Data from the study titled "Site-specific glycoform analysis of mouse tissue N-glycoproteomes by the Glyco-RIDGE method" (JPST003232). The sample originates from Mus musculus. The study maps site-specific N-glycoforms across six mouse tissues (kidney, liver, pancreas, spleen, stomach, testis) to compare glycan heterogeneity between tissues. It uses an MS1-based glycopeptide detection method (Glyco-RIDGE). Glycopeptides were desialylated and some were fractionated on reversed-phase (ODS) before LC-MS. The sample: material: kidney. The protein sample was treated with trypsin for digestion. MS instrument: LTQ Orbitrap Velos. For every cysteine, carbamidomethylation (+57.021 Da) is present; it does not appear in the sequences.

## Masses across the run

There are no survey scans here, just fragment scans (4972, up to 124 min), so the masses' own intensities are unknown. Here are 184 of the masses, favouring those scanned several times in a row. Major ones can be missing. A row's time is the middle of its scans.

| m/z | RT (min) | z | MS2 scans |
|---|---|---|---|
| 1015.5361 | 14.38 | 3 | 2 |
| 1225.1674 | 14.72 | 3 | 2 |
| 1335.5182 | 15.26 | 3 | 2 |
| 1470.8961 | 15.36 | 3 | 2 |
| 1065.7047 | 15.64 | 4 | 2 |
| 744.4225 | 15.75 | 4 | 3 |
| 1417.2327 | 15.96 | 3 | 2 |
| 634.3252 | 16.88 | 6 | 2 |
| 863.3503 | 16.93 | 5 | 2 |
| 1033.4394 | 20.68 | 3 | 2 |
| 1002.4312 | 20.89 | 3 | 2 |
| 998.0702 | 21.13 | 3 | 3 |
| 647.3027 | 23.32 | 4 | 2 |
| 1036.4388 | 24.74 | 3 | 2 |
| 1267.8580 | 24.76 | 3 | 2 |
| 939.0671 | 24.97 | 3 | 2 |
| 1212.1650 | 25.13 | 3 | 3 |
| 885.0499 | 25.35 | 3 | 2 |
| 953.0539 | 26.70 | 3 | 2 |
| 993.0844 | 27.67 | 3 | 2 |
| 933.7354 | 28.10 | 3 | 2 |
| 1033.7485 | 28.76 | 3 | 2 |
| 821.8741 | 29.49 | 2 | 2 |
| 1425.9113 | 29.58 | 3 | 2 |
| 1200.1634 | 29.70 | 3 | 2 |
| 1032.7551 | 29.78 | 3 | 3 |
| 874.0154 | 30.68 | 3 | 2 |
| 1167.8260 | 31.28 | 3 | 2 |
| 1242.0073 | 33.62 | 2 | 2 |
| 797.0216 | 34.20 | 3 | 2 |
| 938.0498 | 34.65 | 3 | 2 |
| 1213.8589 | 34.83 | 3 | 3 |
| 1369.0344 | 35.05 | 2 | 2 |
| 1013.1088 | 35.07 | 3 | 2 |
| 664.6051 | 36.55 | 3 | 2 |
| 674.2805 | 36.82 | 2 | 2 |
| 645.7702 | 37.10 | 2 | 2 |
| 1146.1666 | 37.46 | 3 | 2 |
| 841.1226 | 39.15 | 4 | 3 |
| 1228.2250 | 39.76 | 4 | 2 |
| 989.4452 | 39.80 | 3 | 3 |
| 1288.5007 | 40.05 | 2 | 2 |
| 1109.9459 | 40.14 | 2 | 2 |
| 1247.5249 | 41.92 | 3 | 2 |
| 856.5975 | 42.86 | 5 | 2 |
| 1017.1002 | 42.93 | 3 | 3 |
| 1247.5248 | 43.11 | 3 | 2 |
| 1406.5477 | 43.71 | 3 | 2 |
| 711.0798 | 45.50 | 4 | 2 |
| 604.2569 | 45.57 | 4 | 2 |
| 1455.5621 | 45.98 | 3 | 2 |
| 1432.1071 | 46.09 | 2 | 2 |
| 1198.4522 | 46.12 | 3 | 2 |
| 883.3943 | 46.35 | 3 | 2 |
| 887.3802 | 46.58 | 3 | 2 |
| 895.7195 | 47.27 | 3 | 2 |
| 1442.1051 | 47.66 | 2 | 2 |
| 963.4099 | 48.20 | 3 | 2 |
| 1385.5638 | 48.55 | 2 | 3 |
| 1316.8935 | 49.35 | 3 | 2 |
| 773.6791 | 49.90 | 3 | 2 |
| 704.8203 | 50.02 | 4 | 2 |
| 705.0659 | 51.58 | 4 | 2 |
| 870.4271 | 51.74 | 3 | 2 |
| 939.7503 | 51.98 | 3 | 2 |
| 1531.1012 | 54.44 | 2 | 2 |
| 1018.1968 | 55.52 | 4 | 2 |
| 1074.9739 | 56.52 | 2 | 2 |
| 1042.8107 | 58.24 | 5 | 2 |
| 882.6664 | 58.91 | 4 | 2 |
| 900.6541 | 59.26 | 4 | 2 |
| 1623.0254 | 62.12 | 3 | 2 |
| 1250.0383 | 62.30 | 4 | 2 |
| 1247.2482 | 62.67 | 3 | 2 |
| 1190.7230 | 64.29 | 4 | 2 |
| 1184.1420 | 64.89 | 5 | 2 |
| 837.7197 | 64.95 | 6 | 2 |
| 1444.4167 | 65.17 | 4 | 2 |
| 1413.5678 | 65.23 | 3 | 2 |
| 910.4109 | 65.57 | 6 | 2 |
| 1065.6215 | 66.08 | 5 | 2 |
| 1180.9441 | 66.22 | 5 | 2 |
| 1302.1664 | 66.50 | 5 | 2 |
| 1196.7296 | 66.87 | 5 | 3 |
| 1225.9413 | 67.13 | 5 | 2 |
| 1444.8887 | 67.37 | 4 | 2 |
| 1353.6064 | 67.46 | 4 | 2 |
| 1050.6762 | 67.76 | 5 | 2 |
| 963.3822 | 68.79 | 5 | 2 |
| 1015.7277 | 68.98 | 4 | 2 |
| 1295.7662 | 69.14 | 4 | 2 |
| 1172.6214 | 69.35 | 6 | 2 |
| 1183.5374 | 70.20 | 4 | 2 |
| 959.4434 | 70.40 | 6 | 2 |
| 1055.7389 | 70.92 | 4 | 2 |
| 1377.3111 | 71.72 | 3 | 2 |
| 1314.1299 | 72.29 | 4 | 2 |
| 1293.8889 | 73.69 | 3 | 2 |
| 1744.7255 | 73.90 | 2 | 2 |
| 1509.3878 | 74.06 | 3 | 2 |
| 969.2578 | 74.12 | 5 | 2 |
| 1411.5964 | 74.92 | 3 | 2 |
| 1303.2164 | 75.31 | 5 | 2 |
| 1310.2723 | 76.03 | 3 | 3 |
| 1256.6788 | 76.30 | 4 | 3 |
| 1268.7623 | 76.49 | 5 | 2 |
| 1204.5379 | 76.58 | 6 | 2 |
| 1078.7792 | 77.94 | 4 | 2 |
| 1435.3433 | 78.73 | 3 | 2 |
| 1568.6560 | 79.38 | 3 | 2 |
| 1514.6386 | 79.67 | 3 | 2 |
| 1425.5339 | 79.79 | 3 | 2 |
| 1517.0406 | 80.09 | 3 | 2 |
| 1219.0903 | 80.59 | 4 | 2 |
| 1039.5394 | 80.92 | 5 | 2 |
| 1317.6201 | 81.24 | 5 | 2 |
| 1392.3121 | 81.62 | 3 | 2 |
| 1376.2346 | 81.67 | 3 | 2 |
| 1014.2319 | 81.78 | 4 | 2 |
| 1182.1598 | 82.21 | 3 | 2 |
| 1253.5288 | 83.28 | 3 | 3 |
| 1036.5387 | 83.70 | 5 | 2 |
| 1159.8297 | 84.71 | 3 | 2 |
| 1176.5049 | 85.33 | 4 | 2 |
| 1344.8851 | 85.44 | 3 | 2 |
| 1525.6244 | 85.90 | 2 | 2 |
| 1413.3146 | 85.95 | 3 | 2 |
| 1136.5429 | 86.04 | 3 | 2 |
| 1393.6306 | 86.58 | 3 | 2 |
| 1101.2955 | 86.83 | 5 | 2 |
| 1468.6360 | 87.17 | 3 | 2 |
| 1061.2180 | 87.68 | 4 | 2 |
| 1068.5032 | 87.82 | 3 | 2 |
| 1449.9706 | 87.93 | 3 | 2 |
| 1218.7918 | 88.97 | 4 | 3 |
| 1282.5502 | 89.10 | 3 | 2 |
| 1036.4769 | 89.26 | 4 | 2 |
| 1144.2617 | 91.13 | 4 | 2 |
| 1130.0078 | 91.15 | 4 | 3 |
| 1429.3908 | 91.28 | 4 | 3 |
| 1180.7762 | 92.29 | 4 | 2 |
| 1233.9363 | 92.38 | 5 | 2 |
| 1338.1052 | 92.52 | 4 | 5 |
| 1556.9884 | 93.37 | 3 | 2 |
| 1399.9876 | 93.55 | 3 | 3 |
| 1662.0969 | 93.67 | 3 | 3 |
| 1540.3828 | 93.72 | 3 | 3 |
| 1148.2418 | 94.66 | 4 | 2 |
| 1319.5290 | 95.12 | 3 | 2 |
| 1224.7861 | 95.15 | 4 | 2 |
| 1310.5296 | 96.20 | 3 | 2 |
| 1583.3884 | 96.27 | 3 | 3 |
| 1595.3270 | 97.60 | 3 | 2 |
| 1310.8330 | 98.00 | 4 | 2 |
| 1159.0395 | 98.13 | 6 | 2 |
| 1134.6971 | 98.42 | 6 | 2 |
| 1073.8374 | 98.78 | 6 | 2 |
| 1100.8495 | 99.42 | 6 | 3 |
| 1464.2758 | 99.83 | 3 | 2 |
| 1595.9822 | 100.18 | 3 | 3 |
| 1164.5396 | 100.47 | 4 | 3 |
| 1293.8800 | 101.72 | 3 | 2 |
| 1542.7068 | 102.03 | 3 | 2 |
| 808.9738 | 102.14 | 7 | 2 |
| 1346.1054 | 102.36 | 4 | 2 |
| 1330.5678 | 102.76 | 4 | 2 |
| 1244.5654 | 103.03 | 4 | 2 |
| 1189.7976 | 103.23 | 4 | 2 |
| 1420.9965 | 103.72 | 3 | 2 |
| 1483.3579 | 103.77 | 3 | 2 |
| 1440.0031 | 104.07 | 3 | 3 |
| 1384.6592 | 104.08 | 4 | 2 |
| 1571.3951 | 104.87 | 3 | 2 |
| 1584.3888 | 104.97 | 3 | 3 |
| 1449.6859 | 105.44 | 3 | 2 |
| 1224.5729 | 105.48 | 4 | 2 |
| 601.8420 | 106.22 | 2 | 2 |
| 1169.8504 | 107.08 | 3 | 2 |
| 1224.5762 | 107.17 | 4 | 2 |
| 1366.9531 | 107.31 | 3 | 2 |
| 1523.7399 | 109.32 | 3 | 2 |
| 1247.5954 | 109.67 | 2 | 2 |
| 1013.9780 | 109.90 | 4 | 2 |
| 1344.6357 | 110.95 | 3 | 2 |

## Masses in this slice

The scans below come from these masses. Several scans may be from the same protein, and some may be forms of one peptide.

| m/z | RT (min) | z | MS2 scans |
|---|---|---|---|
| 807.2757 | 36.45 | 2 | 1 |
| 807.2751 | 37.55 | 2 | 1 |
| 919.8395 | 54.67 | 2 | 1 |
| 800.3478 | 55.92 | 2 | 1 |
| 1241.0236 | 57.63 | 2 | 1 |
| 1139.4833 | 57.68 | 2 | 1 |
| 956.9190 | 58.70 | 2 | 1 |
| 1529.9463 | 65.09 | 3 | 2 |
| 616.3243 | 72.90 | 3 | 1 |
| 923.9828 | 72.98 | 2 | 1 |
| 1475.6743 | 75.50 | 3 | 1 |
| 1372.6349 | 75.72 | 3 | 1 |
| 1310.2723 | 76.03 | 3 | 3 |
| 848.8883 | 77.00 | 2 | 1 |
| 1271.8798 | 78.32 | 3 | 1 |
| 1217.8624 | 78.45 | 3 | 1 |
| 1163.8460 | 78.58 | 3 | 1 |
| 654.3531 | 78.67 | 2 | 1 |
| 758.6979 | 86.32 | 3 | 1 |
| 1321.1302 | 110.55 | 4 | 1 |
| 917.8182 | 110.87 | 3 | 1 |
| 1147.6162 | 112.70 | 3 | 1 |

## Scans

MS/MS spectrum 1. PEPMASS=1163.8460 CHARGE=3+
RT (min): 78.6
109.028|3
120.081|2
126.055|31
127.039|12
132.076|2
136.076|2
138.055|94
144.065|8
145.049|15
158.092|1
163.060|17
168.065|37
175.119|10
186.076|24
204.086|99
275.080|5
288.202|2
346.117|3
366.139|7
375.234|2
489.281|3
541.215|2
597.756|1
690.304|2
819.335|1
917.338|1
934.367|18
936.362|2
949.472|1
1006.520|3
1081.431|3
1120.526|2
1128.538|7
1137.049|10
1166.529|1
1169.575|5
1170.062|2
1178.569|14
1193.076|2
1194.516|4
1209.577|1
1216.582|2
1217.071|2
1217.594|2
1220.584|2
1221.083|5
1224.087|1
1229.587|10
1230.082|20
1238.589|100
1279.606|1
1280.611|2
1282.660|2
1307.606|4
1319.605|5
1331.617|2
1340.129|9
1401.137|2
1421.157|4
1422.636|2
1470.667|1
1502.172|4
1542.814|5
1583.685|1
Ion assignments:
m/z 175.119: y_1 +R
m/z 288.202: y_2 +L
m/z 375.234: y_3 +S
m/z 489.281: y_4 +N
m/z 275.080: b_2 +NC
m/z 346.117: b_3 +A
m/z 690.304: b_6 +TSR
m/z 819.335: b_7 +E
m/z 934.367: b_8 +D
m/z 1081.431: b_9 +F
m/z 541.215: b_9^2
m/z 1194.516: b_10 +L
m/z 597.756: b_10^2
m/z 1307.606: b_11 +I
m/z 1470.667: b_12 +Y
m/z 158.092: y_1-NH3
m/z 949.472: y_8-NH3
m/z 917.338: b_8-NH3
m/z 1166.529: a_10
m/z 1279.606: a_11
m/z 138.055: oxonium HexNAc fragment
m/z 144.065: oxonium HexNAc fragment
m/z 168.065: oxonium HexNAc-2H2O
m/z 186.076: oxonium HexNAc-H2O
m/z 204.086: oxonium HexNAc
m/z 366.139: oxonium HexHexNAc
m/z 1137.049: Y0^2
m/z 1238.589: Y1^2
m/z 1340.129: Y2^2
m/z 1421.157: Y3^2
m/z 1502.172: Y4^2
m/z 120.081: imm. F
m/z 136.076: imm. Y
m/z 1280.611: a_11 isotope
Sequence: NCATSREDFLIYSLN(+1216.42)NSLR
Certainty: 0.90

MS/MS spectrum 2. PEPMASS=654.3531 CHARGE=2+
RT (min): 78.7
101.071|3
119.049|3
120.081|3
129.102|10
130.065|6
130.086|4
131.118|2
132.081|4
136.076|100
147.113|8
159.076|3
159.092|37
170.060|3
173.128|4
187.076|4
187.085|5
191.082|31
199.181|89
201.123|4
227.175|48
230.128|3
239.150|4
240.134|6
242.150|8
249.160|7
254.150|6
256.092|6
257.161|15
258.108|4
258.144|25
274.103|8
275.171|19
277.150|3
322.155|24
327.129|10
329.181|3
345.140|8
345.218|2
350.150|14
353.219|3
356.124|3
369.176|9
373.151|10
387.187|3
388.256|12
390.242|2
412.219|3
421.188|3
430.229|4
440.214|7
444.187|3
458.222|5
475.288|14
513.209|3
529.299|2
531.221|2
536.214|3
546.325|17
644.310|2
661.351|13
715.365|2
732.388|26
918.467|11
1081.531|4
Ion assignments:
m/z 147.113: y_1 +K
m/z 275.171: y_2 +Q
m/z 388.256: y_3 +L
m/z 475.288: y_4 +S
m/z 546.325: y_5 +A
m/z 661.351: y_6 +D
m/z 732.388: y_7 +A
m/z 918.467: y_8 +W
m/z 1081.531: y_9 +Y
m/z 227.175: b_2 +LL
m/z 390.242: b_3 +Y
m/z 129.102: y_1-H2O
m/z 130.086: y_1-NH3
m/z 257.161: y_2-H2O
m/z 258.144: y_2-NH3
m/z 529.299: y_5-NH3
m/z 715.365: y_7-NH3
m/z 199.181: a_2
m/z 159.076: int. AS
m/z 173.128: int. SL-CO
m/z 201.123: int. SL
m/z 242.150: int. LQ
m/z 256.092: int. DAS-H2O
m/z 258.108: int. ADA
m/z 274.103: int. DAS
m/z 322.155: int. YW-CO
m/z 329.181: int. SLQ
m/z 345.140: int. ADAS
m/z 350.150: int. YW
m/z 373.151: int. WAD
m/z 387.187: int. DASL
m/z 421.188: int. YWA
m/z 444.187: int. WADA
m/z 536.214: int. YWAD
m/z 101.071: imm. Q
m/z 136.076: imm. Y
m/z 159.092: imm. W
Sequence: LLYWADASLQK
Certainty: 0.99

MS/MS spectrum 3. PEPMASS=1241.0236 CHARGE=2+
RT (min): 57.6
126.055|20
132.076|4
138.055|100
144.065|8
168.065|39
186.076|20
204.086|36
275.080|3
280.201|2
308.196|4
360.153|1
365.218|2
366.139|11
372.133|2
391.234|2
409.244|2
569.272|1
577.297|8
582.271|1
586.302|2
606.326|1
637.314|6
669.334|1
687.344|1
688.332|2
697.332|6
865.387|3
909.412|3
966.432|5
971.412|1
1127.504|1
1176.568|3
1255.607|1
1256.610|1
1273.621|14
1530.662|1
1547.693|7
Ion assignments:
m/z 365.218: y_3 +FAK
m/z 577.297: y_5 +PD
m/z 865.387: y_7 +CQ
m/z 966.432: y_8 +T
m/z 1176.568: y_10 +PI
m/z 1273.621: y_11 +P
m/z 637.314: y_11^2
m/z 275.080: b_2 +NC
m/z 372.133: b_3 +P
m/z 582.271: b_5 +PI
m/z 971.412: b_8 +TCQ
m/z 687.344: y_6-H2O
m/z 688.332: y_6-NH3
m/z 1255.607: y_11-H2O
m/z 138.055: oxonium HexNAc fragment
m/z 144.065: oxonium HexNAc fragment
m/z 168.065: oxonium HexNAc-2H2O
m/z 186.076: oxonium HexNAc-H2O
m/z 204.086: oxonium HexNAc
m/z 366.139: oxonium HexHexNAc
m/z 1547.693: Y0
m/z 308.196: int. PPI
m/z 360.153: int. PDF
m/z 409.244: int. PPIT
m/z 569.272: int. PPITC
m/z 697.332: int. PPITCQ
m/z 1256.610: y_11-H2O isotope
Sequence: NCPPIT(+933.34)CQPDFAK
Certainty: 0.90

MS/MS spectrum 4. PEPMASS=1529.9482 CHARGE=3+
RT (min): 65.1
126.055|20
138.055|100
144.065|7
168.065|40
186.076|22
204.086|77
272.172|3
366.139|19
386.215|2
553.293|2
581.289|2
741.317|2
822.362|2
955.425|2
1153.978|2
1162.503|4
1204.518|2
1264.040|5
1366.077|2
Ion assignments:
m/z 272.172: y_2 +PR
m/z 386.215: y_3 +N
m/z 822.362: y_6 +CFE
m/z 581.289: b_5
m/z 741.317: b_6 +C
m/z 955.425: b_8 +VD
m/z 553.293: a_5
m/z 138.055: oxonium HexNAc fragment
m/z 144.065: oxonium HexNAc fragment
m/z 168.065: oxonium HexNAc-2H2O
m/z 186.076: oxonium HexNAc-H2O
m/z 204.086: oxonium HexNAc
m/z 366.139: oxonium HexHexNAc
m/z 1162.503: Y0^2
m/z 1264.040: Y1^2
Sequence: MLAQHCVDANNTFCFENPR carrying about 2264 Da of N-glycan of unsettled composition
Certainty: 0.90

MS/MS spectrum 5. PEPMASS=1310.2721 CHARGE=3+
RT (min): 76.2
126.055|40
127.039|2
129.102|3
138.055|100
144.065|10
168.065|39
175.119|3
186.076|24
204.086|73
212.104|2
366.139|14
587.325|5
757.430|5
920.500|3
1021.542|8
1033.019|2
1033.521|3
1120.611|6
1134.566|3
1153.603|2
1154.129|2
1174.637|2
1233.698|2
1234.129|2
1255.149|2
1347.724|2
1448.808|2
Ion assignments:
m/z 175.119: y_1 +R
m/z 587.325: y_6
m/z 757.430: y_8 +GI
m/z 920.500: y_9 +Y
m/z 1021.542: y_10 +T
m/z 1120.611: y_11 +V
m/z 1233.698: y_12 +I
m/z 1347.724: y_13 +N
m/z 1033.019: y_20^2
m/z 138.055: oxonium HexNAc fragment
m/z 144.065: oxonium HexNAc fragment
m/z 168.065: oxonium HexNAc-2H2O
m/z 186.076: oxonium HexNAc-H2O
m/z 204.086: oxonium HexNAc
m/z 366.139: oxonium HexHexNAc
m/z 1153.603: Y0^2
m/z 1255.149: Y1^2
m/z 212.104: int. PN
m/z 1033.521: y_20^2 isotope
Sequence: IKPNGSNFTNIVTYGIGANGIR with an N-glycan of composition HexNAc4Hex5 (+1622.582 Da); the site is not settled
Certainty: 0.90

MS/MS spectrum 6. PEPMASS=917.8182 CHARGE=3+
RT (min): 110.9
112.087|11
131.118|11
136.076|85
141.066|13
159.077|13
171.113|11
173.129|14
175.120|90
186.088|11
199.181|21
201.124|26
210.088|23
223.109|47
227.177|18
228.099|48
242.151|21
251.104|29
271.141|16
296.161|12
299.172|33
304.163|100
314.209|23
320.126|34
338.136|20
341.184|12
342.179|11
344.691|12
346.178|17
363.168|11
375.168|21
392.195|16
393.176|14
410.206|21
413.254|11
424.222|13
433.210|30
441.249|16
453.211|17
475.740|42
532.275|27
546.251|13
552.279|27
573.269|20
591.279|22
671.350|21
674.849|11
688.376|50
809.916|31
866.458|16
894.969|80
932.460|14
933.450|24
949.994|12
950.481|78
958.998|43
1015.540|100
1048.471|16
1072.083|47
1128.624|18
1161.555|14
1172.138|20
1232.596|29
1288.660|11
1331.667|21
Ion assignments:
m/z 175.120: y_1 +R
m/z 304.163: y_2 +E
m/z 433.210: y_3 +E
m/z 532.275: y_4 +V
m/z 688.376: y_5 +R
m/z 344.691: y_5^2
m/z 950.481: y_7 +FD
m/z 475.740: y_7^2
m/z 674.849: y_11^2
m/z 809.916: y_14^2 +GNV
m/z 866.458: y_15^2 +L
m/z 894.969: y_16^2 +G
m/z 958.998: y_17^2 +Q
m/z 1015.540: y_18^2 +L
m/z 1072.083: y_19^2 +I
m/z 1128.624: y_20^2 +L
m/z 1172.138: y_21^2 +S
m/z 159.077: b_2 +GT
m/z 671.350: y_5-NH3
m/z 932.460: y_7-H2O
m/z 933.450: y_7-NH3
m/z 1048.471: y_8-NH3
m/z 1161.555: y_9-NH3
m/z 1232.596: y_10-NH3
m/z 1331.667: y_11-NH3
m/z 949.994: y_17-H2O^2
m/z 141.066: b_2-H2O
m/z 228.099: b_3-H2O
m/z 591.279: b_6-H2O
m/z 171.113: int. GL
m/z 173.129: int. SL-CO
m/z 186.088: int. QG
m/z 199.181: int. LI-CO
m/z 201.124: int. SL
m/z 223.109: int. SY-CO
m/z 227.177: int. LI
m/z 242.151: int. LQ
m/z 251.104: int. SY
m/z 271.141: int. GNV
m/z 299.172: int. LQG
m/z 314.209: int. SLI
m/z 320.126: int. SYS-H2O
m/z 338.136: int. SYS
m/z 342.179: int. GLGN
m/z 112.087: imm. R-NH3
m/z 136.076: imm. Y
Sequence: GTSYSLILQGLGNVVALDFDRVEER
Certainty: 0.99

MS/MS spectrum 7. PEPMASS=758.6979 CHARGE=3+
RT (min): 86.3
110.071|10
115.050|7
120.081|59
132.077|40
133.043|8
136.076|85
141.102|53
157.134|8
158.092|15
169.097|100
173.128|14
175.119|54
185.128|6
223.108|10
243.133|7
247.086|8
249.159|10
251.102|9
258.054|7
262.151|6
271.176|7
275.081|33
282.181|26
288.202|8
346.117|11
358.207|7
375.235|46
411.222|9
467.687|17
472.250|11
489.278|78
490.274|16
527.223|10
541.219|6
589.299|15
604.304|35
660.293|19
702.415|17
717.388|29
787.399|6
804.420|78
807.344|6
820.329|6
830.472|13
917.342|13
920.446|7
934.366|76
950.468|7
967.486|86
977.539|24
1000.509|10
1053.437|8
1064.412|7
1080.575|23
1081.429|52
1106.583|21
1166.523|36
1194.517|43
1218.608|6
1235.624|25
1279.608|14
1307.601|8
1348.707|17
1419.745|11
Ion assignments:
m/z 175.119: y_1 +R
m/z 288.202: y_2 +L
m/z 375.235: y_3 +S
m/z 489.278: y_4 +N
m/z 604.304: y_5 +N(+0.98)
m/z 717.388: y_6 +L
m/z 804.420: y_7 +S
m/z 967.486: y_8 +Y
m/z 1080.575: y_9 +I
m/z 1000.509: y_17^2
m/z 275.081: b_2 +NC
m/z 346.117: b_3 +A
m/z 934.366: b_8
m/z 467.687: b_8^2
m/z 1081.429: b_9 +F
m/z 541.219: b_9^2
m/z 1194.517: b_10 +L
m/z 1307.601: b_11 +I
m/z 158.092: y_1-NH3
m/z 271.176: y_2-NH3
m/z 358.207: y_3-NH3
m/z 472.250: y_4-NH3
m/z 787.399: y_7-NH3
m/z 258.054: b_2-NH3
m/z 917.342: b_8-NH3
m/z 1064.412: b_9-NH3
m/z 247.086: a_2
m/z 1053.437: a_9
m/z 1166.523: a_10
m/z 1279.608: a_11
m/z 223.108: int. YS-CO
m/z 251.102: int. YS
m/z 120.081: imm. F
m/z 133.043: imm. C(cam)
m/z 136.076: imm. Y
Sequence: NCATSREDFLIYSLN(+0.98)NSLR
Certainty: 0.95

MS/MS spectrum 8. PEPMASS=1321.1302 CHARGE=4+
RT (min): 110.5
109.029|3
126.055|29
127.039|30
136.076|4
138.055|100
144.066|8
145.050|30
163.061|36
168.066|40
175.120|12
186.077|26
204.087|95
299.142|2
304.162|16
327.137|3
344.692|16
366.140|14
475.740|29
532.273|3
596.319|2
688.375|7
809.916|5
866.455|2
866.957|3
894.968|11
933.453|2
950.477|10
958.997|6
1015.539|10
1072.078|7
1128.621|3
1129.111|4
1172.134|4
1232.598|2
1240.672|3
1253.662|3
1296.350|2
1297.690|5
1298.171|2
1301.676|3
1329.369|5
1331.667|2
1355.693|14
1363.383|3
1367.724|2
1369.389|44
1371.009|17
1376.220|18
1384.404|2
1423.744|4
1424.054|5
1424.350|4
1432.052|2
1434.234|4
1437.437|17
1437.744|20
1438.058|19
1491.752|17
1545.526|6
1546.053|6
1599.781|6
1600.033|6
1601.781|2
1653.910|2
Ion assignments:
m/z 175.120: y_1 +R
m/z 304.162: y_2 +E
m/z 532.273: y_4 +VE
m/z 688.375: y_5 +R
m/z 344.692: y_5^2
m/z 950.477: y_7 +FD
m/z 475.740: y_7^2
m/z 809.916: y_14^2
m/z 866.455: y_15^2 +L
m/z 894.968: y_16^2 +G
m/z 958.997: y_17^2 +Q
m/z 1015.539: y_18^2 +L
m/z 1072.078: y_19^2 +I
m/z 1128.621: y_20^2 +L
m/z 1172.134: y_21^2 +S
m/z 1253.662: y_22^2 +Y
m/z 1376.220: y_25^2 +GTS
m/z 327.137: b_2 +YY
m/z 596.319: b_4 +IR
m/z 933.453: y_7-NH3
m/z 1232.598: y_10-NH3
m/z 1331.667: y_11-NH3
m/z 1601.781: y_14-NH3
m/z 1367.724: y_25-NH3^2
m/z 299.142: a_2
m/z 138.055: oxonium HexNAc fragment
m/z 144.066: oxonium HexNAc fragment
m/z 168.066: oxonium HexNAc-2H2O
m/z 186.077: oxonium HexNAc-H2O
m/z 204.087: oxonium HexNAc
m/z 366.140: oxonium HexHexNAc
m/z 1301.676: Y0^3
m/z 1369.389: Y1^3
m/z 136.076: imm. Y
m/z 866.957: y_15^2 isotope
Sequence: YYIRN(+1378.48)LTIDGTSYSLILQGLGNVVALDFDRVEER
Certainty: 0.90

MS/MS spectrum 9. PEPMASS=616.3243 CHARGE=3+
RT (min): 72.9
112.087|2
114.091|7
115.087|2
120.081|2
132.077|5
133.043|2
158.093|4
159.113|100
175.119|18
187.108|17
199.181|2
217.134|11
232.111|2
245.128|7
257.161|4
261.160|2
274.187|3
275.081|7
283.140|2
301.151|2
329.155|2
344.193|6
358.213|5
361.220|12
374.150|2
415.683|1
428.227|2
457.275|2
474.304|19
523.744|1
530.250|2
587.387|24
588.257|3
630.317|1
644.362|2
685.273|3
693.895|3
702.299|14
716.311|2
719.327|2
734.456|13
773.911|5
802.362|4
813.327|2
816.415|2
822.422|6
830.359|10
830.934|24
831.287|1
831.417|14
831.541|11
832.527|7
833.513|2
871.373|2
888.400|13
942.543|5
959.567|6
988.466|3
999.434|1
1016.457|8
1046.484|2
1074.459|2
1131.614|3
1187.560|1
Ion assignments:
m/z 175.119: y_1 +R
m/z 274.187: y_2 +V
m/z 361.220: y_3 +S
m/z 474.304: y_4 +I
m/z 587.387: y_5 +L
m/z 734.456: y_6 +F
m/z 959.567: y_8 +QP
m/z 1131.614: y_10 +GD
m/z 644.362: y_11^2 +R
m/z 693.895: y_12^2 +V
m/z 773.911: y_13^2 +C
m/z 830.934: y_14^2 +N
m/z 187.108: b_2 +SV
m/z 301.151: b_3 +N
m/z 888.400: b_8
m/z 1016.457: b_9 +Q
m/z 158.093: y_1-NH3
m/z 257.161: y_2-NH3
m/z 344.193: y_3-NH3
m/z 457.275: y_4-NH3
m/z 942.543: y_8-NH3
m/z 822.422: y_14-NH3^2
m/z 283.140: b_3-H2O
m/z 871.373: b_8-NH3
m/z 999.434: b_9-NH3
m/z 159.113: a_2
m/z 988.466: a_9
m/z 217.134: int. PF-CO
m/z 245.128: int. PF
m/z 261.160: int. FL
m/z 275.081: int. NC
m/z 329.155: int. RGD
m/z 358.213: int. PFL
m/z 374.150: int. VNC
m/z 428.227: int. VRGD
m/z 530.250: int. NCVR
m/z 112.087: imm. R-NH3
m/z 120.081: imm. F
m/z 133.043: imm. C(cam)
Sequence: SVNCVRGDQPFLISVR
Certainty: 0.99

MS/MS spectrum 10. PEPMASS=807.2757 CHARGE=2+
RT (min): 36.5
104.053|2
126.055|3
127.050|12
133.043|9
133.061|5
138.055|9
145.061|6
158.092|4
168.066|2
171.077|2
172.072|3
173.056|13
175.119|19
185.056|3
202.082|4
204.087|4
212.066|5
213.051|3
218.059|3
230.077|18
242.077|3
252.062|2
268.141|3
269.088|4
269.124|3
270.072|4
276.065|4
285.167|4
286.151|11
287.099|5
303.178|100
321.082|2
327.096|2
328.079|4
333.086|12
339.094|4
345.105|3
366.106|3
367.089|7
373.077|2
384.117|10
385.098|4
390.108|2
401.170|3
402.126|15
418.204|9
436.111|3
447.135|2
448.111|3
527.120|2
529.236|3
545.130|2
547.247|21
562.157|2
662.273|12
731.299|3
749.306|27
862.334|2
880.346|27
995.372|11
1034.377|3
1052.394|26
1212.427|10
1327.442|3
Ion assignments:
m/z 175.119: y_1 +R
m/z 303.178: y_2 +Q
m/z 418.204: y_3 +D
m/z 547.247: y_4 +E
m/z 662.273: y_5 +D
m/z 749.306: y_6 +S
m/z 880.346: y_7 +M
m/z 995.372: y_8 +D
m/z 1052.394: y_9 +G
m/z 1212.427: y_10 +C
m/z 1327.442: y_11 +D
m/z 173.056: b_2 +GD
m/z 287.099: b_3 +N
m/z 402.126: b_4 +D
m/z 562.157: b_5 +C
m/z 158.092: y_1-NH3
m/z 285.167: y_2-H2O
m/z 286.151: y_2-NH3
m/z 529.236: y_4-H2O
m/z 731.299: y_6-H2O
m/z 862.334: y_7-H2O
m/z 1034.377: y_9-H2O
m/z 269.088: b_3-H2O
m/z 270.072: b_3-NH3
m/z 384.117: b_4-H2O
m/z 385.098: b_4-NH3
m/z 545.130: b_5-NH3
m/z 145.061: a_2
m/z 202.082: int. DN-CO
m/z 218.059: int. CG
m/z 230.077: int. DN
m/z 276.065: int. DC
m/z 333.086: int. DCG
m/z 345.105: int. DND
m/z 390.108: int. NDC
m/z 447.135: int. SDED
m/z 448.111: int. DCGD
m/z 104.053: imm. M
m/z 133.043: imm. C(cam)
Sequence: GDNDCGDMSDEDQR
Certainty: 0.99

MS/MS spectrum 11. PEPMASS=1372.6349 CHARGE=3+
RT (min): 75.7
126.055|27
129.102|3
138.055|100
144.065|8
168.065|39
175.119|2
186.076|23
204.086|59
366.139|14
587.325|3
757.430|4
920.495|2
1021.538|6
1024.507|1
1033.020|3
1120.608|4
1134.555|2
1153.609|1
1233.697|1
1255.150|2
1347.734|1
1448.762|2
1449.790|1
Ion assignments:
m/z 175.119: y_1 +R
m/z 587.325: y_6
m/z 757.430: y_8 +GI
m/z 920.495: y_9 +Y
m/z 1021.538: y_10 +T
m/z 1120.608: y_11 +V
m/z 1233.697: y_12 +I
m/z 1347.734: y_13 +N
m/z 1033.020: y_20^2
m/z 1024.507: y_20-NH3^2
m/z 138.055: oxonium HexNAc fragment
m/z 144.065: oxonium HexNAc fragment
m/z 168.065: oxonium HexNAc-2H2O
m/z 186.076: oxonium HexNAc-H2O
m/z 204.086: oxonium HexNAc
m/z 366.139: oxonium HexHexNAc
m/z 1153.609: Y0^2
m/z 1255.150: Y1^2
Sequence: IKPNGSNFTNIVTYGIGANGIR, glycosylated (about 1810 Da of glycan, composition uncertain)
Certainty: 0.90

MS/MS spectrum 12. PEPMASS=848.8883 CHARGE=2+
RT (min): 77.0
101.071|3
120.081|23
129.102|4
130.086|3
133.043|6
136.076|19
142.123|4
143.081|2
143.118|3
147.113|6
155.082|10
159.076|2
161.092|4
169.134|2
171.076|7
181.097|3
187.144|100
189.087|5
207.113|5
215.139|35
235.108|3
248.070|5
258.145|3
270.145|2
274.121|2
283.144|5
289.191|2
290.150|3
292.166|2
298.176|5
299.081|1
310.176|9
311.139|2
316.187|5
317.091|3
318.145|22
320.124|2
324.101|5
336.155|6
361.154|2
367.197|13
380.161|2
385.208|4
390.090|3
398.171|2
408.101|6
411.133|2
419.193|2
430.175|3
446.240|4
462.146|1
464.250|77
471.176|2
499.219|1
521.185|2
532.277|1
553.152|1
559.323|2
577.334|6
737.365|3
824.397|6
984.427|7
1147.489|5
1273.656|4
Ion assignments:
m/z 147.113: y_1 +K
m/z 310.176: y_2 +Y
m/z 367.197: y_3 +G
m/z 464.250: y_4 +P
m/z 577.334: y_5 +L
m/z 737.365: y_6 +C
m/z 824.397: y_7 +S
m/z 984.427: y_8 +C
m/z 1147.489: y_9 +Y
m/z 215.139: b_2 +TI
m/z 316.187: b_3 +T
m/z 129.102: y_1-H2O
m/z 130.086: y_1-NH3
m/z 292.166: y_2-H2O
m/z 446.240: y_4-H2O
m/z 298.176: b_3-H2O
m/z 385.208: b_4-H2O
m/z 532.277: b_5-H2O
m/z 187.144: a_2
m/z 155.082: int. PG
m/z 161.092: int. TS-CO
m/z 171.076: int. TS-H2O
m/z 189.087: int. TS
m/z 207.113: int. SF-CO
m/z 235.108: int. SF
m/z 248.070: int. CS
m/z 274.121: int. CL
m/z 283.144: int. FY-CO
m/z 311.139: int. FY
m/z 318.145: int. PGY
m/z 324.101: int. YC
m/z 336.155: int. TSF
m/z 361.154: int. SCL
m/z 380.161: int. SFY-H2O
m/z 390.090: int. CSC-H2O
m/z 398.171: int. SFY
m/z 408.101: int. CSC
m/z 411.133: int. YCS
m/z 499.219: int. TSFY
m/z 521.185: int. CSCL
m/z 120.081: imm. F
m/z 133.043: imm. C(cam)
m/z 136.076: imm. Y
Sequence: TITSFYCSCLPGYK
Certainty: 0.99

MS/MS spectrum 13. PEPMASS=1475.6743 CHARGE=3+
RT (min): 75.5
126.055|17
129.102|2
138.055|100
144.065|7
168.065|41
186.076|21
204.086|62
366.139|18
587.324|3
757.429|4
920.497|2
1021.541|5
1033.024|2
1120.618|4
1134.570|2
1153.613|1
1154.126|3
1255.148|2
Ion assignments:
m/z 587.324: y_6
m/z 757.429: y_8 +GI
m/z 920.497: y_9 +Y
m/z 1021.541: y_10 +T
m/z 1120.618: y_11 +V
m/z 1033.024: y_20^2
m/z 138.055: oxonium HexNAc fragment
m/z 144.065: oxonium HexNAc fragment
m/z 168.065: oxonium HexNAc-2H2O
m/z 186.076: oxonium HexNAc-H2O
m/z 204.086: oxonium HexNAc
m/z 366.139: oxonium HexHexNAc
m/z 1153.613: Y0^2
m/z 1255.148: Y1^2
Sequence: IKPNGSNFTNIVTYGIGANGIR with an N-glycan of about 2118 Da, composition not settled, taking the precursor as the M+1 isotope peak
Certainty: 0.90

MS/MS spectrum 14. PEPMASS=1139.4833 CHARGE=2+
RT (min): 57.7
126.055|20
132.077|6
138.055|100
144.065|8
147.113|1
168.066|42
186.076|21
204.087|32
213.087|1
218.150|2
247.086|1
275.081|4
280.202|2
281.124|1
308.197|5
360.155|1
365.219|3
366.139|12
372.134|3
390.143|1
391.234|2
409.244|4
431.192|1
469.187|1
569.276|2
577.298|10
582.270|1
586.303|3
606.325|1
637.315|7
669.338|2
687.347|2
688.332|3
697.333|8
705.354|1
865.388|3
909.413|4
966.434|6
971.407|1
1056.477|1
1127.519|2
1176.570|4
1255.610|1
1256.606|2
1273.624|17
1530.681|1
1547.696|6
Ion assignments:
m/z 147.113: y_1 +K
m/z 218.150: y_2 +A
m/z 365.219: y_3 +F
m/z 577.298: y_5 +PD
m/z 705.354: y_6 +Q
m/z 865.388: y_7 +C
m/z 966.434: y_8 +T
m/z 1176.570: y_10 +PI
m/z 1273.624: y_11 +P
m/z 637.315: y_11^2
m/z 275.081: b_2 +NC
m/z 372.134: b_3 +P
m/z 469.187: b_4 +P
m/z 582.270: b_5 +I
m/z 971.407: b_8 +TCQ
m/z 687.347: y_6-H2O
m/z 688.332: y_6-NH3
m/z 1255.610: y_11-H2O
m/z 1256.606: y_11-NH3
m/z 247.086: a_2
m/z 138.055: oxonium HexNAc fragment
m/z 144.065: oxonium HexNAc fragment
m/z 168.066: oxonium HexNAc-2H2O
m/z 186.076: oxonium HexNAc-H2O
m/z 204.087: oxonium HexNAc
m/z 366.139: oxonium HexHexNAc
m/z 1547.696: Y0
m/z 213.087: int. PD
m/z 308.197: int. PPI
m/z 360.155: int. PDF
m/z 390.143: int. TCQ
m/z 409.244: int. PPIT
m/z 431.192: int. PDFA
m/z 569.276: int. PPITC
m/z 697.333: int. PPITCQ
Sequence: NCPPIT(+730.26)CQPDFAK
Certainty: 0.90

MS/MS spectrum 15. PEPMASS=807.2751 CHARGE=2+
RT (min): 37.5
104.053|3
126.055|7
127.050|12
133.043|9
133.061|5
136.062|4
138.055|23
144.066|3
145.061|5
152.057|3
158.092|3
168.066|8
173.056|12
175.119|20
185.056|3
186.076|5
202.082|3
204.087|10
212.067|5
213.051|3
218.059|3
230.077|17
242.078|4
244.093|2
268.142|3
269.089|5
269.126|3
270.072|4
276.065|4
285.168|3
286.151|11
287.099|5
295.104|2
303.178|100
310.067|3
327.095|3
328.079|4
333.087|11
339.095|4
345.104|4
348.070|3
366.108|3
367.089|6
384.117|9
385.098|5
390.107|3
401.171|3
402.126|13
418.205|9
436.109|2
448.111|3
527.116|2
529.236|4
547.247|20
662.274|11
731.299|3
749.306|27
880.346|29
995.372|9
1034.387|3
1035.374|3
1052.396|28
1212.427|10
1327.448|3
The same precursor as scan 10. Recurring here: that scan's y_4, y_5, y_6, y_7, y_8, y_9, y_10 and y_11.
Ion assignments:
m/z 175.119: y_1 +R
m/z 303.178: y_2 +Q
m/z 418.205: y_3 +D
m/z 547.247: y_4 +E
m/z 662.274: y_5 +D
m/z 749.306: y_6 +S
m/z 880.346: y_7 +M
m/z 995.372: y_8 +D
m/z 1052.396: y_9 +G
m/z 1212.427: y_10 +C
m/z 1327.448: y_11 +D
m/z 173.056: b_2 +GD
m/z 287.099: b_3 +N
m/z 402.126: b_4 +D
m/z 158.092: y_1-NH3
m/z 285.168: y_2-H2O
m/z 286.151: y_2-NH3
m/z 529.236: y_4-H2O
m/z 731.299: y_6-H2O
m/z 1034.387: y_9-H2O
m/z 1035.374: y_9-NH3
m/z 269.089: b_3-H2O
m/z 270.072: b_3-NH3
m/z 384.117: b_4-H2O
m/z 385.098: b_4-NH3
m/z 145.061: a_2
m/z 202.082: int. DN-CO
m/z 218.059: int. CG
m/z 230.077: int. DN
m/z 244.093: int. DQ
m/z 276.065: int. DC
m/z 333.087: int. DCG
m/z 345.104: int. DND
m/z 390.107: int. NDC
m/z 448.111: int. DCGD
m/z 104.053: imm. M
m/z 133.043: imm. C(cam)
Sequence: GDNDCGDMSDEDQR
Certainty: 0.99

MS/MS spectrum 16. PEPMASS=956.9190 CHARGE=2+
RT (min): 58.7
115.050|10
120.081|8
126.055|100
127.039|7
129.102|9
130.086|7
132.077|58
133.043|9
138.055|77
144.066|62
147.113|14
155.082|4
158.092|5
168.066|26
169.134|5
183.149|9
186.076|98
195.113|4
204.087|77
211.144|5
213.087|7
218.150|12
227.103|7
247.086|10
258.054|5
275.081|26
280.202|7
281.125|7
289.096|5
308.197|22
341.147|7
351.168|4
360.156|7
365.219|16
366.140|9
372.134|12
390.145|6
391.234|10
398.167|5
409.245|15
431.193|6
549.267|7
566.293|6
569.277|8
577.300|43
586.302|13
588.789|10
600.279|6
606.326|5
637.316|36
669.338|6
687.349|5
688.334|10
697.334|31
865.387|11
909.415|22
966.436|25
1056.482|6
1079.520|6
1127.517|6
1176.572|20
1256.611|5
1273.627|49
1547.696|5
Ion assignments:
m/z 147.113: y_1 +K
m/z 218.150: y_2 +A
m/z 365.219: y_3 +F
m/z 577.300: y_5 +PD
m/z 865.387: y_7 +CQ
m/z 966.436: y_8 +T
m/z 1079.520: y_9 +I
m/z 1176.572: y_10 +P
m/z 588.789: y_10^2
m/z 1273.627: y_11 +P
m/z 637.316: y_11^2
m/z 275.081: b_2 +NC
m/z 372.134: b_3 +P
m/z 129.102: y_1-H2O
m/z 130.086: y_1-NH3
m/z 687.349: y_6-H2O
m/z 688.334: y_6-NH3
m/z 258.054: b_2-NH3
m/z 247.086: a_2
m/z 138.055: oxonium HexNAc fragment
m/z 144.066: oxonium HexNAc fragment
m/z 168.066: oxonium HexNAc-2H2O
m/z 186.076: oxonium HexNAc-H2O
m/z 204.087: oxonium HexNAc
m/z 366.140: oxonium HexHexNAc
m/z 1547.696: Y0
m/z 183.149: int. PI-CO
m/z 195.113: int. PP
m/z 211.144: int. PI
m/z 213.087: int. PD
m/z 289.096: int. CQ
m/z 308.197: int. PPI
m/z 341.147: int. QPD
m/z 360.156: int. PDF
m/z 390.145: int. TCQ
m/z 409.245: int. PPIT
m/z 431.193: int. PDFA
m/z 569.277: int. PPITC
m/z 600.279: int. PITCQ
m/z 697.334: int. PPITCQ
m/z 120.081: imm. F
m/z 133.043: imm. C(cam)
Sequence: NCPPIT(+365.13)CQPDFAK
Certainty: 0.90

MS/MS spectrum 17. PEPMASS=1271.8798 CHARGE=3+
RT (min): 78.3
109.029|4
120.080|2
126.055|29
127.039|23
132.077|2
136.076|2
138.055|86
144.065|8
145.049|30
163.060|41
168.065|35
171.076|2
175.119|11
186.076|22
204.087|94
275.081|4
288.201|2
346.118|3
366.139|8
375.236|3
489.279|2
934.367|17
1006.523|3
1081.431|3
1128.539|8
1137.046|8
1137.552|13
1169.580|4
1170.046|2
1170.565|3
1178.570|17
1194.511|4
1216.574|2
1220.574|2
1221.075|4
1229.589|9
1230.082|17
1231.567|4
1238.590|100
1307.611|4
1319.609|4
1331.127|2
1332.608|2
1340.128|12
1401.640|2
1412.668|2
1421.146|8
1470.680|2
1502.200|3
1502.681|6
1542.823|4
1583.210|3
Ion assignments:
m/z 175.119: y_1 +R
m/z 288.201: y_2 +L
m/z 375.236: y_3 +S
m/z 489.279: y_4 +N
m/z 275.081: b_2 +NC
m/z 346.118: b_3 +A
m/z 934.367: b_8
m/z 1081.431: b_9 +F
m/z 1194.511: b_10 +L
m/z 1307.611: b_11 +I
m/z 1470.680: b_12 +Y
m/z 138.055: oxonium HexNAc fragment
m/z 144.065: oxonium HexNAc fragment
m/z 168.065: oxonium HexNAc-2H2O
m/z 186.076: oxonium HexNAc-H2O
m/z 204.087: oxonium HexNAc
m/z 366.139: oxonium HexHexNAc
m/z 1137.046: Y0^2
m/z 1238.590: Y1^2
m/z 1340.128: Y2^2
m/z 1421.146: Y3^2
m/z 1502.200: Y4^2
m/z 1583.210: Y5^2
m/z 120.080: imm. F
m/z 136.076: imm. Y
m/z 1137.552: Y0^2 isotope
Sequence: NCATSREDFLIYSLN(+1540.53)NSLR
Certainty: 0.90

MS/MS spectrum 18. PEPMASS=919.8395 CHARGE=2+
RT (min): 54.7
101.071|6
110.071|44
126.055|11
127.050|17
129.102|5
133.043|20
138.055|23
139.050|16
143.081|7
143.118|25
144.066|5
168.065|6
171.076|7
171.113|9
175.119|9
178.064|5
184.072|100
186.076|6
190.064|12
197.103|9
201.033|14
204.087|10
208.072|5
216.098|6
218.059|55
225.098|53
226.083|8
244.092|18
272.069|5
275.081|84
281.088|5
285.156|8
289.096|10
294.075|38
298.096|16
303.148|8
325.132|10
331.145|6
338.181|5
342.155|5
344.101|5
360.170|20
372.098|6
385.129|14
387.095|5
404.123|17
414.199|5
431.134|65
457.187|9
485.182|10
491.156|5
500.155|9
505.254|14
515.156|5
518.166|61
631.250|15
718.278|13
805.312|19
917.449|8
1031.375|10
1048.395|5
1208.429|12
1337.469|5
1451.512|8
Ion assignments:
m/z 294.075: y_2 +CD
m/z 431.134: y_3 +H
m/z 518.166: y_4 +S
m/z 718.278: y_6 +SI
m/z 805.312: y_7 +S
m/z 1048.395: y_9 +QD
m/z 1337.469: y_11 +EC
m/z 1451.512: y_12 +N
m/z 218.059: b_2 +GC
m/z 275.081: b_3 +G
m/z 631.250: b_6 +INE
m/z 1208.429: b_11
m/z 500.155: y_4-H2O
m/z 1031.375: y_9-NH3
m/z 485.182: b_5-NH3
m/z 190.064: a_2
m/z 143.118: int. GI-CO
m/z 171.113: int. GI
m/z 197.103: int. SH-CO
m/z 216.098: int. NE-CO
m/z 225.098: int. SH
m/z 226.083: int. NE-H2O
m/z 244.092: int. NE
m/z 285.156: int. GIN
m/z 289.096: int. CQ
m/z 298.096: int. HC
m/z 331.145: int. CGI
m/z 338.181: int. ISH
m/z 385.129: int. SHC
m/z 404.123: int. NEC
m/z 414.199: int. GINE
m/z 491.156: int. CQDS
m/z 101.071: imm. Q
m/z 110.071: imm. H
m/z 133.043: imm. C(cam)
Sequence: GCGINECQDSSISHCD
Certainty: 0.99

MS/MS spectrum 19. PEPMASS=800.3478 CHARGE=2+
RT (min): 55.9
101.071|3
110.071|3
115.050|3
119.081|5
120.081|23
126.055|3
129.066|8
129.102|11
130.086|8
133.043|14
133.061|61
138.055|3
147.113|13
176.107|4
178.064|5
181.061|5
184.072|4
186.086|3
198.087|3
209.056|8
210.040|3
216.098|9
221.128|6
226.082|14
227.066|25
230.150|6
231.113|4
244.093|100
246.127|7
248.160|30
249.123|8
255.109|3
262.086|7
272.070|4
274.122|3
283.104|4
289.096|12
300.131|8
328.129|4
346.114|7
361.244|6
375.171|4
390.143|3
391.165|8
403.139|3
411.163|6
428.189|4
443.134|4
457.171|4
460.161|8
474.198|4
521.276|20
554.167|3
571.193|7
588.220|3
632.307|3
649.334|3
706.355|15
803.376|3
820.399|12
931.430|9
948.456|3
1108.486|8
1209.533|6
Ion assignments:
m/z 147.113: y_1 +K
m/z 248.160: y_2 +T
m/z 361.244: y_3 +I
m/z 521.276: y_4 +C
m/z 649.334: y_5 +Q
m/z 706.355: y_6 +G
m/z 820.399: y_7 +N
m/z 948.456: y_8 +Q
m/z 1108.486: y_9 +C
m/z 1209.533: y_10 +T
m/z 244.093: b_2 +DQ
m/z 391.165: b_3 +F
m/z 129.102: y_1-H2O
m/z 130.086: y_1-NH3
m/z 230.150: y_2-H2O
m/z 632.307: y_5-NH3
m/z 803.376: y_7-NH3
m/z 931.430: y_8-NH3
m/z 226.082: b_2-H2O
m/z 227.066: b_2-NH3
m/z 474.198: b_4-H2O
m/z 216.098: a_2
m/z 186.086: int. GQ
m/z 221.128: int. FT-CO
m/z 231.113: int. FT-H2O
m/z 246.127: int. CI-CO
m/z 249.123: int. FT
m/z 262.086: int. TC
m/z 274.122: int. CI
m/z 289.096: int. CQ
m/z 300.131: int. QNG
m/z 375.171: int. CIT
m/z 390.143: int. TCQ
m/z 403.139: int. CQN
m/z 428.189: int. QNGQ
m/z 460.161: int. CQNG
m/z 101.071: imm. Q
m/z 120.081: imm. F
m/z 133.043: imm. C(cam)
Sequence: DQFTCQNGQCITK
Certainty: 0.99

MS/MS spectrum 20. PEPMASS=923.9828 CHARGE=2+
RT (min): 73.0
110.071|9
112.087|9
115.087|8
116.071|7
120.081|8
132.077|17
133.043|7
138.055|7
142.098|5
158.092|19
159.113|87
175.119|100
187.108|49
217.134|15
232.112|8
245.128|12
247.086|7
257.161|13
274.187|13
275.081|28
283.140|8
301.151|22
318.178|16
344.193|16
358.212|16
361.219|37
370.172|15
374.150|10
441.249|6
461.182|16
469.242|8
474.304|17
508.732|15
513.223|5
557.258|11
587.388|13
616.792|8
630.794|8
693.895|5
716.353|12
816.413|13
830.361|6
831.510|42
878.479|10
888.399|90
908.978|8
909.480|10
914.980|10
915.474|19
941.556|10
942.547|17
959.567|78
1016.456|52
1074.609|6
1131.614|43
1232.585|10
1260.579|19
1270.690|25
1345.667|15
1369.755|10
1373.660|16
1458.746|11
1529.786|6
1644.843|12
Same neutral mass as scan 9, in a different charge state and at about the same time. Recurring here: scan 9's y_1, y_2, y_3, y_4, y_5, y_8, y_10 and y_12^2.
Ion assignments:
m/z 175.119: y_1 +R
m/z 274.187: y_2 +V
m/z 361.219: y_3 +S
m/z 474.304: y_4 +I
m/z 587.388: y_5 +L
m/z 831.510: y_7 +PF
m/z 959.567: y_8 +Q
m/z 1131.614: y_10 +GD
m/z 693.895: y_12^2 +VR
m/z 187.108: b_2 +SV
m/z 301.151: b_3 +N
m/z 461.182: b_4 +C
m/z 716.353: b_6 +VR
m/z 888.399: b_8 +GD
m/z 1016.456: b_9 +Q
m/z 508.732: b_9^2
m/z 557.258: b_10^2 +P
m/z 1260.579: b_11 +F
m/z 630.794: b_11^2
m/z 1373.660: b_12 +L
m/z 158.092: y_1-NH3
m/z 257.161: y_2-NH3
m/z 344.193: y_3-NH3
m/z 941.556: y_8-H2O
m/z 942.547: y_8-NH3
m/z 1270.690: y_11-NH3
m/z 1369.755: y_12-NH3
m/z 1529.786: y_13-NH3
m/z 283.140: b_3-H2O
m/z 159.113: a_2
m/z 1232.585: a_11
m/z 1345.667: a_12
m/z 914.980: p-H2O^2
m/z 915.474: p-NH3^2
m/z 217.134: int. PF-CO
m/z 245.128: int. PF
m/z 247.086: int. NC-CO
m/z 275.081: int. NC
m/z 358.212: int. PFL
m/z 374.150: int. VNC
m/z 112.087: imm. R-NH3
m/z 120.081: imm. F
m/z 133.043: imm. C(cam)
Sequence: SVNCVRGDQPFLISVR
Certainty: 0.99

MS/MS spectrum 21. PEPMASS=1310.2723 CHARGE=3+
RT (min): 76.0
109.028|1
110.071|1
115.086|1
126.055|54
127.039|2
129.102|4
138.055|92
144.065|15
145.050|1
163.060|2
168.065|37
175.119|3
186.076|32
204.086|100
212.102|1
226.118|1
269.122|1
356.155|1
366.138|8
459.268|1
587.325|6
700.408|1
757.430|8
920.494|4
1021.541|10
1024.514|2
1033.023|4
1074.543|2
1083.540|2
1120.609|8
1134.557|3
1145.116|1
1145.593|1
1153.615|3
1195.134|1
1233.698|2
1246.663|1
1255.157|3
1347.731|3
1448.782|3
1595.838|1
Ion assignments:
m/z 175.119: y_1 +R
m/z 459.268: y_4 +NGI
m/z 587.325: y_6 +GA
m/z 700.408: y_7 +I
m/z 757.430: y_8 +G
m/z 920.494: y_9 +Y
m/z 1021.541: y_10 +T
m/z 1120.609: y_11 +V
m/z 1233.698: y_12 +I
m/z 1347.731: y_13 +N
m/z 1448.782: y_14 +T
m/z 1595.838: y_15 +F
m/z 1033.023: y_20^2
m/z 1024.514: y_20-NH3^2
m/z 138.055: oxonium HexNAc fragment
m/z 144.065: oxonium HexNAc fragment
m/z 168.065: oxonium HexNAc-2H2O
m/z 186.076: oxonium HexNAc-H2O
m/z 204.086: oxonium HexNAc
m/z 366.138: oxonium HexHexNAc
m/z 1153.615: Y0^2
m/z 1255.157: Y1^2
m/z 212.102: int. PN
m/z 269.122: int. PNG
m/z 356.155: int. PNGS
Sequence: IKPNGSNFTNIVTYGIGANGIR with an N-glycan of composition HexNAc4Hex5 (+1622.582 Da) (unlocalised)
Certainty: 0.90

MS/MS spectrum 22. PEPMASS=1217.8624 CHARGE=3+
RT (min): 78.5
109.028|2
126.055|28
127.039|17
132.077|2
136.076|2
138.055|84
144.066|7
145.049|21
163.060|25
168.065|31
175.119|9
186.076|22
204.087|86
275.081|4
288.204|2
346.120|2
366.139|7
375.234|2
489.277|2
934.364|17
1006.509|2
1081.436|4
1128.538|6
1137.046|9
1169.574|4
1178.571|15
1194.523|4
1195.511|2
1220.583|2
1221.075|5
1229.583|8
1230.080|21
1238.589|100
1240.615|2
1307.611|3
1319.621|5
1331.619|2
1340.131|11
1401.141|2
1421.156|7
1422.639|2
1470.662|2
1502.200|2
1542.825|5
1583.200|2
Ion assignments:
m/z 175.119: y_1 +R
m/z 288.204: y_2 +L
m/z 375.234: y_3 +S
m/z 489.277: y_4 +N
m/z 275.081: b_2 +NC
m/z 346.120: b_3 +A
m/z 934.364: b_8
m/z 1081.436: b_9 +F
m/z 1194.523: b_10 +L
m/z 1307.611: b_11 +I
m/z 1470.662: b_12 +Y
m/z 138.055: oxonium HexNAc fragment
m/z 144.066: oxonium HexNAc fragment
m/z 168.065: oxonium HexNAc-2H2O
m/z 186.076: oxonium HexNAc-H2O
m/z 204.087: oxonium HexNAc
m/z 366.139: oxonium HexHexNAc
m/z 1137.046: Y0^2
m/z 1238.589: Y1^2
m/z 1340.131: Y2^2
m/z 1421.156: Y3^2
m/z 1502.200: Y4^2
m/z 1583.200: Y5^2
m/z 136.076: imm. Y
Sequence: NCATSREDFLIYSLN(+1378.48)NSLR
Certainty: 0.90

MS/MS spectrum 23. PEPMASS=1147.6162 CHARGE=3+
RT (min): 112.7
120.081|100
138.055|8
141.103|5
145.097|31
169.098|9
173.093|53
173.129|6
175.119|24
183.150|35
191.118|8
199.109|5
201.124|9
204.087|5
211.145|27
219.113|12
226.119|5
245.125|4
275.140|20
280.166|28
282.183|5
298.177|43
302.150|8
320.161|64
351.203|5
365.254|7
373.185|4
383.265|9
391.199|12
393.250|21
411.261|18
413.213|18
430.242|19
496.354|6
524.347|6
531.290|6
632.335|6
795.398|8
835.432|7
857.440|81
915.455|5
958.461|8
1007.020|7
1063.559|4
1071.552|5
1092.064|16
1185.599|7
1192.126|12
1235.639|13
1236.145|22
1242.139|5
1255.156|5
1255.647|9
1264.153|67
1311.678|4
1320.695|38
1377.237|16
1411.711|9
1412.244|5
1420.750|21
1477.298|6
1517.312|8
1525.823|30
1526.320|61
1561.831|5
Ion assignments:
m/z 175.119: y_1 +R
m/z 430.242: y_4 +PAS
m/z 531.290: y_5 +T
m/z 632.335: y_6 +T
m/z 795.398: y_7 +Y
m/z 958.461: y_8 +Y
m/z 1071.552: y_9 +I
m/z 1185.599: y_10 +N
m/z 857.440: y_14^2
m/z 1007.020: y_17^2 +ALD
m/z 1063.559: y_18^2 +L
m/z 1092.064: y_19^2 +G
m/z 1192.126: y_21^2 +SL
m/z 1235.639: y_22^2 +S
m/z 1264.153: y_23^2 +G
m/z 1320.695: y_24^2 +L
m/z 1377.237: y_25^2 +L
m/z 1420.750: y_26^2 +S
m/z 1477.298: y_27^2 +L
m/z 1525.823: y_28^2 +P
m/z 173.093: b_2 +TA
m/z 320.161: b_3 +F
m/z 391.199: b_4 +A
m/z 245.125: y_2-NH3
m/z 413.213: y_4-NH3
m/z 1411.711: y_12-NH3
m/z 1255.156: y_23-H2O^2
m/z 1255.647: y_23-NH3^2
m/z 1311.678: y_24-H2O^2
m/z 1412.244: y_26-NH3^2
m/z 1517.312: y_28-NH3^2
m/z 302.150: b_3-H2O
m/z 373.185: b_4-H2O
m/z 145.097: a_2
m/z 141.103: int. AP-CO
m/z 169.098: int. AP
m/z 173.129: int. LS-CO
m/z 183.150: int. PL-CO
m/z 191.118: int. AF-CO
m/z 199.109: int. TP
m/z 201.124: int. LS
m/z 211.145: int. PL
m/z 219.113: int. AF
m/z 280.166: int. PLS-H2O
m/z 282.183: int. APL
m/z 298.177: int. PLS
m/z 411.261: int. PLSL
m/z 524.347: int. PLSLL
m/z 120.081: imm. F
m/z 1236.145: y_22^2 isotope
m/z 1526.320: y_28^2 isotope
Sequence: TAFAPLSLLGSSLGLALDWVSRNIYYTTPASR
Certainty: 0.99

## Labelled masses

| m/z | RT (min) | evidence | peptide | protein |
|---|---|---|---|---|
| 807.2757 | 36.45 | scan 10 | GDNDCGDMSDEDQR | Lrp2 |
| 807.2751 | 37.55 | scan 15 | GDNDCGDMSDEDQR | Lrp2 |
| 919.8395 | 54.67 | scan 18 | GCGINECQDSSISHCD | Lrp2 |
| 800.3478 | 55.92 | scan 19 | DQFTCQNGQCITK | Lrp2 |
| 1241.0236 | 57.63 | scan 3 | NCPPIT(+933.34)CQPDFAK | Lrp2 |
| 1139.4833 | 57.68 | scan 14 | NCPPIT(+730.26)CQPDFAK | Lrp2 |
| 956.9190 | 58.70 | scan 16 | NCPPIT(+365.13)CQPDFAK | Lrp2 |
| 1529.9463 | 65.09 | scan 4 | MLAQHCVDANNTFCFENPR, glycosylated (about 2264 Da of glycan, composition uncertain) | Lrp2 |
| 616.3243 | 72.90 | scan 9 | SVNCVRGDQPFLISVR | Lrp2 |
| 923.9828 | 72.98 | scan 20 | SVNCVRGDQPFLISVR | Lrp2 |
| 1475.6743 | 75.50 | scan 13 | IKPNGSNFTNIVTYGIGANGIR, glycosylated (about 2118 Da of glycan, composition uncertain), taking the precursor as the M+1 isotope peak | Lrp2 |
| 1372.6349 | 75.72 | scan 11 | IKPNGSNFTNIVTYGIGANGIR, glycosylated (about 1810 Da of glycan, composition uncertain) | Lrp2 |
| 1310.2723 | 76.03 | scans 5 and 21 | IKPNGSNFTNIVTYGIGANGIR plus an N-glycan of composition HexNAc4Hex5 (+1622.582 Da), site not determined | Lrp2 |
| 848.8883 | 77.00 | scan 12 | TITSFYCSCLPGYK | Lrp2 |
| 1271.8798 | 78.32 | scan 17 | NCATSREDFLIYSLN(+1540.53)NSLR | Lrp2 |
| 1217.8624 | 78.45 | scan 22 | NCATSREDFLIYSLN(+1378.48)NSLR | Lrp2 |
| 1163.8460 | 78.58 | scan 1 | NCATSREDFLIYSLN(+1216.42)NSLR | Lrp2 |
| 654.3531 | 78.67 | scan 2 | LLYWADASLQK | Lrp2 |
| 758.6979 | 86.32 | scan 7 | NCATSREDFLIYSLN(+0.98)NSLR | Lrp2 |
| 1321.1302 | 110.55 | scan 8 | YYIRN(+1378.48)LTIDGTSYSLILQGLGNVVALDFDRVEER | Lrp2 |
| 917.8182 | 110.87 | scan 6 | GTSYSLILQGLGNVVALDFDRVEER | Lrp2 |
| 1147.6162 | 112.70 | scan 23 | TAFAPLSLLGSSLGLALDWVSRNIYYTTPASR | Lrp2 |

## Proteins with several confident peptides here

- Scans 1, 2, 3, 4, 5, 6, 7, 8, 9, 10, 11, 12, 13, 14, 15, 16, 17, 18, 19, 20, 21, 22 and 23: 13 peptides of Low-density lipoprotein receptor-related protein 2 (Lrp2, A2ARV4). These scans cover residues 1738-1753, 1813-1844, 2128-2149, 2382-2400, 2565-2575, 2817-2829, 2929-2942, 3037-3049, 3110-3125, 3131-3144, 3209-3242 and 3308-3326 of its 4660 residues.